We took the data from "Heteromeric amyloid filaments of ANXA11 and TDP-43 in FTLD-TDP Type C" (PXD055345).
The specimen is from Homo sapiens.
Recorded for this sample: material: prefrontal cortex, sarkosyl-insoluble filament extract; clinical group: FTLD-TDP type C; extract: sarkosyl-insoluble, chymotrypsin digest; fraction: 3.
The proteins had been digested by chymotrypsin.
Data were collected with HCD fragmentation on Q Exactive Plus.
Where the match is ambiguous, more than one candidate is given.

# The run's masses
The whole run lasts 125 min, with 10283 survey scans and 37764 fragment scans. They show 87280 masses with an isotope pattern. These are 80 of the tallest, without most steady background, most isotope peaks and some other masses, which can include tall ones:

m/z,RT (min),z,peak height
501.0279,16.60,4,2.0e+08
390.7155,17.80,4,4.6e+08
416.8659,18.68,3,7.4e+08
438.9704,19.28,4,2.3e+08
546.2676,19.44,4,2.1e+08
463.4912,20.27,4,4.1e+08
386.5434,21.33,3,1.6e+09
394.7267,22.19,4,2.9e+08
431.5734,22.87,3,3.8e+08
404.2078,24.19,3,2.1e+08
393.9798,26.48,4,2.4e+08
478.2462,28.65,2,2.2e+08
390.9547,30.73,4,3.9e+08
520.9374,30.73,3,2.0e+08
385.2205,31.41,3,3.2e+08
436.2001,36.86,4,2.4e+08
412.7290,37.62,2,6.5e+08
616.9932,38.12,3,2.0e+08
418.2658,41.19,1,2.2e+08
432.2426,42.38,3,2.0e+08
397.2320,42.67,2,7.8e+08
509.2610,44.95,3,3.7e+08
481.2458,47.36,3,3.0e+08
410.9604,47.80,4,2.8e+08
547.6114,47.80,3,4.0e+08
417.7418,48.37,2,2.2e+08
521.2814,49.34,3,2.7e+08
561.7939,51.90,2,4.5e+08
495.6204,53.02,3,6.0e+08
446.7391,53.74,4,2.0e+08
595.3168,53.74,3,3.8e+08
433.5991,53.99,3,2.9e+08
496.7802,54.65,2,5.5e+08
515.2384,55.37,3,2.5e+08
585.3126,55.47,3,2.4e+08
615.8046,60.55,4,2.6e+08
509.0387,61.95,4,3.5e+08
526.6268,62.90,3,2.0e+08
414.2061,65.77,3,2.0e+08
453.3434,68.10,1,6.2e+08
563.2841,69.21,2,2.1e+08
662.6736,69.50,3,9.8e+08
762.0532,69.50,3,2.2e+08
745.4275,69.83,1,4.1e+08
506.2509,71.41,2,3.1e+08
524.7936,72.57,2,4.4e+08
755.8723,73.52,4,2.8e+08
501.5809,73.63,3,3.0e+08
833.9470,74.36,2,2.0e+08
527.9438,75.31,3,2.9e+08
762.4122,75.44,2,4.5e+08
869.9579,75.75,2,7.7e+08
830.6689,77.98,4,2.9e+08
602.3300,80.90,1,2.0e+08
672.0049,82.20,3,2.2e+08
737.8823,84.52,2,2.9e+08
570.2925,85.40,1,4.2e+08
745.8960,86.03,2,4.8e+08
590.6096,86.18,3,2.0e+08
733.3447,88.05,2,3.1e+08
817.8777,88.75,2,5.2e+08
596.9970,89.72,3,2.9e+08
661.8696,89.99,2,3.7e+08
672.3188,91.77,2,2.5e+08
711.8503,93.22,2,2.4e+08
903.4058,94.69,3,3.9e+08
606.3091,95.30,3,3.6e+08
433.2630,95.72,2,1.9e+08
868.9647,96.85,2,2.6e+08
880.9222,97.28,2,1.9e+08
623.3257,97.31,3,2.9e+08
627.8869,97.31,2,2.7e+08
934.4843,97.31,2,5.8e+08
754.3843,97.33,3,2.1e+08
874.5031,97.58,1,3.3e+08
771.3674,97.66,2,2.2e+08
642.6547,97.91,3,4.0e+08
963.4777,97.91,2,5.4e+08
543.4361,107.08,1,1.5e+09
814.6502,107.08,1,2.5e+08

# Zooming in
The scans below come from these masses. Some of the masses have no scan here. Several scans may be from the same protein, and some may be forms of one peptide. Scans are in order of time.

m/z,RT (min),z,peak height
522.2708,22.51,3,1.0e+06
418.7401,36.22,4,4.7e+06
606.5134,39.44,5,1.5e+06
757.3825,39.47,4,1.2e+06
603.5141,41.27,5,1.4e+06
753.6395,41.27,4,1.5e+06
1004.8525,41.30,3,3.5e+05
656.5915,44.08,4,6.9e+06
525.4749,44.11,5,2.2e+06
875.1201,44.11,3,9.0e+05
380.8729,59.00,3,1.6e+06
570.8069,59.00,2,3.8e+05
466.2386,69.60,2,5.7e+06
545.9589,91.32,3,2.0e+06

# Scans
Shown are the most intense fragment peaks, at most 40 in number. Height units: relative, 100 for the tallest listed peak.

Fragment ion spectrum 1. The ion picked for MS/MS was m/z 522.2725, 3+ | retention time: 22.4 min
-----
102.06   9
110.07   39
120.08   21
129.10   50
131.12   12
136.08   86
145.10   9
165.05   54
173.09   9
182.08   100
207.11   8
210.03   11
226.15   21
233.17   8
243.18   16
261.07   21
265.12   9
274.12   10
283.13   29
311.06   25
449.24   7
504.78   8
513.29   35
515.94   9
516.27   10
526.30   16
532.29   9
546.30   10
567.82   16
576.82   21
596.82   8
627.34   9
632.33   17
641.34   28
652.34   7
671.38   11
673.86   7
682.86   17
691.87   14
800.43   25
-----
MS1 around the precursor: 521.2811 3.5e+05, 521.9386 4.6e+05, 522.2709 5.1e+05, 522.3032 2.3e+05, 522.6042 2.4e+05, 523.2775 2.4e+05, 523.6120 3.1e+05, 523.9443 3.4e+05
Peptide call: LC[Carbamidomethyl]HRKLATATETY via the M+1 peak 0.90
Peak identities: imm. E 102.06; imm. H 110.07; imm. Y 136.08; internal-AT-CO 145.10; internal-AT 173.09; y1 182.08; y2-H2O 265.12; b2 274.12; y2 283.13; precursor-H2O 3+ 515.94; precursor-NH3 3+ 516.27; b9 2+ 526.30; b10-H2O 2+ 567.82; b10 2+ 576.82; b11-H2O 2+ 632.33; b11 2+ 641.34; b12-H2O 2+ 682.86; b12 2+ 691.87

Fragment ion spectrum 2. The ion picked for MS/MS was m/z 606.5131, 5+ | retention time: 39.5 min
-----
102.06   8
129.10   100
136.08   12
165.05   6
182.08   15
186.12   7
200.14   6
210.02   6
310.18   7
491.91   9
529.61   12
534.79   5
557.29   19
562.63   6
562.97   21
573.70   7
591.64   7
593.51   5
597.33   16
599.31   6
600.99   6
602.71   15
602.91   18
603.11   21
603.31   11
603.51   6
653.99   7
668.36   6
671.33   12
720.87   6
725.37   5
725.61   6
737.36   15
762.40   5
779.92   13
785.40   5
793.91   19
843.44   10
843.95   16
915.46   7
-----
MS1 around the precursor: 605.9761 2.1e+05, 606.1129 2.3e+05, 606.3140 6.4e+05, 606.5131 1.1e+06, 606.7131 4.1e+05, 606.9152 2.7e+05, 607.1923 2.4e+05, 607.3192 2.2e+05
Peptide call: KQM[Oxidation]ARDERNQSIIVSGESGAGKTVSAKY via the M+2 peak 0.90
Peak identities: imm. E 102.06; imm. Y 136.08; y1 182.08; y2 310.18; b12 3+ 491.91; b13 3+ 529.61; y11 2+ 534.79; b14 3+ 562.63; b14 3+ M+1 562.97; b15 3+ 591.64; y12 2+ 599.31; precursor-NH3 5+ 602.71; precursor-NH3 5+ M+1 602.91; precursor-NH3 5+ M+2 603.11; precursor-NH3 5+ M+3 603.31; y6 668.36; y14 2+ 671.33; y15 2+ 720.87; b12 2+ 737.36; b13-NH3 2+ 785.40; b13 2+ 793.91; b14 2+ 843.44; b14 2+ M+1 843.95; b16 2+ 915.46

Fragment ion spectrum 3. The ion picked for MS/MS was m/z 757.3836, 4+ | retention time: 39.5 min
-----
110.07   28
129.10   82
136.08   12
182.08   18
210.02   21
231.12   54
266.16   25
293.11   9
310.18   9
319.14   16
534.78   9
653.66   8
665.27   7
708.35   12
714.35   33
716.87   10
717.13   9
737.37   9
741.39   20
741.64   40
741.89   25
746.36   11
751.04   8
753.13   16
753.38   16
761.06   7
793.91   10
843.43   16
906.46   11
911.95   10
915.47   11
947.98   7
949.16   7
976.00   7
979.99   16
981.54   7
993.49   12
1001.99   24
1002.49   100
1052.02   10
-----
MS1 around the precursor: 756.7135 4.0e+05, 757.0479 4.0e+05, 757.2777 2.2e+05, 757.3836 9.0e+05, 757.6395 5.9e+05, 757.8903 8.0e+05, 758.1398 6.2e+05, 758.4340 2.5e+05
Peptide call: KQM[Oxidation]ARDERNQSIIVSGESGAGKTVSAKY 0.90
Peak identities: imm. Y 136.08; y1 182.08; y7 3+ 266.16; y2 310.18; y11 2+ 534.78; b17 3+ 653.66; b12 2+ 737.37; precursor-CH4SO 4+ 741.39; precursor-CH4SO 4+ M+1 741.64; precursor-CH4SO 4+ M+2 741.89; b6 746.36; precursor-NH3 4+ 753.13; precursor-NH3 4+ M+1 753.38; y22 3+ 761.06; b13 2+ 793.91; b14 2+ 843.43; b26 3+ 906.46; b16 2+ 915.47; b27 3+ 949.16; b17 2+ 979.99; y10 981.54; b19 2+ 1052.02

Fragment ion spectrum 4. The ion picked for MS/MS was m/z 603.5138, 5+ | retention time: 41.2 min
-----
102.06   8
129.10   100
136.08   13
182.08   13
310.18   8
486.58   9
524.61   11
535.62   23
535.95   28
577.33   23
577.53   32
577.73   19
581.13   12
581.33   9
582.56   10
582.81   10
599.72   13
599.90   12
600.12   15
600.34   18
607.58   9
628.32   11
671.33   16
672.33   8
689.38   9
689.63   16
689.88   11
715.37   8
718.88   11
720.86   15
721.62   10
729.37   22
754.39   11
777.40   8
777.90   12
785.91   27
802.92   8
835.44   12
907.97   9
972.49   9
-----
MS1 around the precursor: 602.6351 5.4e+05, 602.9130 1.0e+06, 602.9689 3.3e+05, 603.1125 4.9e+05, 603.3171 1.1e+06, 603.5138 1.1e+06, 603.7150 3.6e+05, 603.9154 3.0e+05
Peptide call: KQMARDERNQSIIVSGESGAGKTVSAKY via the M+3 peak 0.60
Peak identities: imm. E 102.06; imm. Y 136.08; y1 182.08; y2 310.18; b12 3+ 486.58; y14 2+ 671.33; y15 2+ 720.86; b12 2+ 729.37; b13 2+ 785.91; b14 2+ 835.44

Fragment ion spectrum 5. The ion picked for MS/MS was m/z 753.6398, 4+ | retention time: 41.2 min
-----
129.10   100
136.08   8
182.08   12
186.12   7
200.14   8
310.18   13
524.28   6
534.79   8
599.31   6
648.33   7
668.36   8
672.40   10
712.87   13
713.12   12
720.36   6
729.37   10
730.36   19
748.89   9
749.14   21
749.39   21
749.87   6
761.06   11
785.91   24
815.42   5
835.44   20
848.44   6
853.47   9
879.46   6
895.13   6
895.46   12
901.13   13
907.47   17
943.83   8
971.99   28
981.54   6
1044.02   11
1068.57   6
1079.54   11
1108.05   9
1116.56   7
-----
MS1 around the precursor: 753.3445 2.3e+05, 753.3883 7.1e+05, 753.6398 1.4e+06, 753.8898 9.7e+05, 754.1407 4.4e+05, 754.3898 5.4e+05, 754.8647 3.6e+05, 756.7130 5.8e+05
Peptide call: KQMARDERNQSIIVSGESGAGKTVSAKY via the M+1 peak 0.99
Peak identities: imm. Y 136.08; y1 182.08; internal-GK 186.12; internal-AK 200.14; y2 310.18; b13 3+ 524.28; y11 2+ 534.79; y12 2+ 599.31; b17 3+ 648.33; y6 668.36; b12-H2O 2+ 720.36; b12 2+ 729.37; b6 730.36; precursor-H2O 4+ 748.89; precursor-NH3 4+ 749.14; precursor-NH3 4+ M+1 749.39; y22 3+ 761.06; b13 2+ 785.91; b23 3+ 815.42; b14 2+ 835.44; b24 3+ 848.44; y8 853.47; b26 3+ 901.13; b16 2+ 907.47; b27 3+ 943.83; b17 2+ 971.99; y10 981.54; b19 2+ 1044.02; y11 1068.57; b20 2+ 1079.54; b21 2+ 1108.05

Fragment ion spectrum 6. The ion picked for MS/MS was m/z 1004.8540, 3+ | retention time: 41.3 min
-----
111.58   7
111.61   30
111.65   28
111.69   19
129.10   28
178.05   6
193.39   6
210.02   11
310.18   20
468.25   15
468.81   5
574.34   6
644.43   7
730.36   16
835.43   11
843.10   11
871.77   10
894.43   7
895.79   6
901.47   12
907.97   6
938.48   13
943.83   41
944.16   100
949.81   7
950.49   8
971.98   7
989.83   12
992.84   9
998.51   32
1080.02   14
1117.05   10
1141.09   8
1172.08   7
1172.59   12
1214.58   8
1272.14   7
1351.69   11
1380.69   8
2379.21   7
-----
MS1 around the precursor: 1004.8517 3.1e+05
Peptide call: KQMARDERNQSIIVSGESGAGKTVSAKY via the M+2 peak 0.90
Peak identities: y2 310.18; y4 468.25; b6 730.36; b14 2+ 835.43; b17 2+ 971.98; y20 2+ 998.51; y22 2+ 1141.09; b22 2+ 1172.08; b22 2+ M+1 1172.59; b24 2+ 1272.14

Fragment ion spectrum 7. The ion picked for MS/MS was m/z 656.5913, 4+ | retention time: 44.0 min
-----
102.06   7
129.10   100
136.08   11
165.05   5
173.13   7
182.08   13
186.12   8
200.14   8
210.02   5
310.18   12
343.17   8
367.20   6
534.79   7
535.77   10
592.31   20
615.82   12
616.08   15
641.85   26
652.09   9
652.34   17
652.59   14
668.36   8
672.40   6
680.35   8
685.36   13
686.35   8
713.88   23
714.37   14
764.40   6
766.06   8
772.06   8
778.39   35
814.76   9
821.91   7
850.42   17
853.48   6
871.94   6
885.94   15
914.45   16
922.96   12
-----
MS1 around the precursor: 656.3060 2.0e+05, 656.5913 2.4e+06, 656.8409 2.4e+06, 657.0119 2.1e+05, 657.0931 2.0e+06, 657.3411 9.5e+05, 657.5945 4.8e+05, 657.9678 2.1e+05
Compared with scan 3, this peptide measures about 403.17 Da lighter. Shared peaks include that scan's y1, y2 and y11 2+. Shifted by that mass, divided by the ion's charge: scan 3's b13 2+ to 592.31 (b10 2+ here), b14 2+ to 641.85 (b11 2+ here), b17 2+ to 778.39 (b14 2+ here), b19 2+ to 850.42 (b16 2+ here), b26 3+ to 772.06 (b23 3+ here).
Peptide call: ARDERNQSIIVSGESGAGKTVSAKY 0.99
Peak identities: imm. E 102.06; imm. Y 136.08; y1 182.08; internal-GK 186.12; internal-AK 200.14; y2 310.18; b3 343.17; y11 2+ 534.79; b9 2+ 535.77; b10 2+ 592.31; b11 2+ 641.85; precursor-H2O 4+ 652.09; precursor-NH3 4+ 652.34; precursor-NH3 4+ M+1 652.59; y6 668.36; b12 2+ 685.36; b20 3+ 686.35; b23 3+ 772.06; b14 2+ 778.39; b24 3+ 814.76; b15 2+ 821.91; b16 2+ 850.42; y8 853.48; b17 2+ 885.94; b18 2+ 914.45

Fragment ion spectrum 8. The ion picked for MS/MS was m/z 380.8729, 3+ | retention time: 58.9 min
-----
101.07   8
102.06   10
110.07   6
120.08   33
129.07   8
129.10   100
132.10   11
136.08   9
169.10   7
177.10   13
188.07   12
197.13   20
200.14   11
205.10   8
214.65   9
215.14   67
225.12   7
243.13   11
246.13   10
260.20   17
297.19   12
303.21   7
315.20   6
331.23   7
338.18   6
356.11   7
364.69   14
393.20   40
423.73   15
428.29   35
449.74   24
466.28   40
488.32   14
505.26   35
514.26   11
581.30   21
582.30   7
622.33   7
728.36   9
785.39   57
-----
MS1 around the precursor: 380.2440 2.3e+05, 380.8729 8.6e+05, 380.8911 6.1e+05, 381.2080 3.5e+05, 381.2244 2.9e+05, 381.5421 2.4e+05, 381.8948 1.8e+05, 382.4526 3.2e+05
Peptide call: IEIGFDKRY 0.99
Peak identities: imm. E 102.06; imm. F 120.08; imm. Y 136.08; internal-GF-CO 177.10; internal-GF 205.10; a2 215.14; b2-H2O 225.12; b2 243.13; y2 338.18; y5 2+ 364.69; y6 2+ 393.20; y7 2+ 449.74; y3 466.28; y8-H2O 2+ 505.26; y8 2+ 514.26; y4 581.30; y5 728.36; y6 785.39

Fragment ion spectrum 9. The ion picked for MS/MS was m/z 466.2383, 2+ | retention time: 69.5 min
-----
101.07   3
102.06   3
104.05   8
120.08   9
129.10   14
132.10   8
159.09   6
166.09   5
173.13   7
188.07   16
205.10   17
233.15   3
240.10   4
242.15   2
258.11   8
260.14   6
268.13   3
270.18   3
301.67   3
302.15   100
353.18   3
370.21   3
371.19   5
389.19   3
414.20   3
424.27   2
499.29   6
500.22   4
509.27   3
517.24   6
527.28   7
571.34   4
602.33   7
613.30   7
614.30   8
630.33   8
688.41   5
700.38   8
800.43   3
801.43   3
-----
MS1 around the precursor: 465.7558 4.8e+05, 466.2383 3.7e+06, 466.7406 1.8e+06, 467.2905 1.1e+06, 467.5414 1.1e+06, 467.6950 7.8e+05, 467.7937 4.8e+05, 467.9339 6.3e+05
Peptide call: MKEQIPW 0.99
Peak identities: imm. Q 101.07; imm. E 102.06; imm. M 104.05; imm. W 159.09; y1 205.10; internal-EQ-H2O 240.10; internal-QI 242.15; internal-EQ 258.11; b2 260.14; y2 302.15; internal-EQI-H2O 353.18; internal-EQI 371.19; b3 389.19; internal-KEQI 499.29; b4-NH3 500.22; b4 517.24; a5 602.33; b5-NH3 613.30; b5 630.33; y6 800.43; y6 M+1 801.43

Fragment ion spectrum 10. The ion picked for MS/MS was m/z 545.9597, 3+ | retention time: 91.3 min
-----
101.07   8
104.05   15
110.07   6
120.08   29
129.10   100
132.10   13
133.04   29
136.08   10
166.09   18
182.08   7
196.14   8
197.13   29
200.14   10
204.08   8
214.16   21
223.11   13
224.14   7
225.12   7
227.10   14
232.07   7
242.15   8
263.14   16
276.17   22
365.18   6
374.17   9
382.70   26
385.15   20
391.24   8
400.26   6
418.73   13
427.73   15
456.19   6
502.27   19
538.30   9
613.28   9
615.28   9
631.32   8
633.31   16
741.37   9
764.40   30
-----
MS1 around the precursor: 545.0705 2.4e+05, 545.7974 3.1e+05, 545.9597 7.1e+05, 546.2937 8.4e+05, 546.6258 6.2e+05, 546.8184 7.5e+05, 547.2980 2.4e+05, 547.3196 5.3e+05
Peptide call: QLC[Carbamidomethyl]ASAKLPEFKML 0.90
Peak identities: a1 101.07; imm. M 104.05; imm. F 120.08; y1 132.10; imm. C(cam) 133.04; internal-AK 200.14; internal-C[Carbamidomethyl]A-CO 204.08; a2 214.16; b2-H2O 224.14; b2-NH3 225.12; internal-PE 227.10; internal-C[Carbamidomethyl]A 232.07; b2 242.15; y2 263.14; internal-FK 276.17; internal-PEF 374.17; y6 2+ 382.70; b3-NH3 385.15; y3 391.24; internal-SAKL 400.26; b8-H2O 2+ 427.73; b4-NH3 456.19; internal-PEFK 502.27; y4 538.30; b6-H2O 613.28; internal-PEFKM 633.31; b7-H2O 741.37; y6 764.40

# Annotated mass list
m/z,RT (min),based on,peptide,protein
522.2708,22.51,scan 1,LC[Carbamidomethyl]HRKLATATETY via the M+1 peak,MYO5A
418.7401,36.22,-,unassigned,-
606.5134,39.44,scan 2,KQM[Oxidation]ARDERNQSIIVSGESGAGKTVSAKY via the M+2 peak,MYO5A
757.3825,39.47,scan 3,KQM[Oxidation]ARDERNQSIIVSGESGAGKTVSAKY,MYO5A
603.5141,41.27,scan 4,KQMARDERNQSIIVSGESGAGKTVSAKY via the M+3 peak (uncertain),"MYO5A, if the peptide is right"
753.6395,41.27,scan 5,KQMARDERNQSIIVSGESGAGKTVSAKY via the M+1 peak,MYO5A
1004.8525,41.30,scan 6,KQMARDERNQSIIVSGESGAGKTVSAKY via the M+2 peak,MYO5A
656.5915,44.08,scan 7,ARDERNQSIIVSGESGAGKTVSAKY,MYO5A
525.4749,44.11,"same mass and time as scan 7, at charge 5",ARDERNQSIIVSGESGAGKTVSAKY,MYO5A
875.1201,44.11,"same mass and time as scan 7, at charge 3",ARDERNQSIIVSGESGAGKTVSAKY,MYO5A
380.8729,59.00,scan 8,IEIGFDKRY,MYO5A
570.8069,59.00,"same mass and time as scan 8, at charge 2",IEIGFDKRY,MYO5A
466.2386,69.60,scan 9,MKEQIPW,MYO5A (or a close relative)
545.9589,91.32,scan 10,QLC[Carbamidomethyl]ASAKLPEFKML,MYO5A

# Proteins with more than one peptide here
- Scans 1, 2, 3, 5, 6, 7, 8, 9 and 10: 6 peptides of Unconventional myosin-Va (MYO5A, Q9Y4I1). These scans cover residues 148-175, 224-232, 264-277, 375-387 and 478-484 of its 1855 residues. 1 of the peptides could also come from a close relative. Scan 4 may belong here too.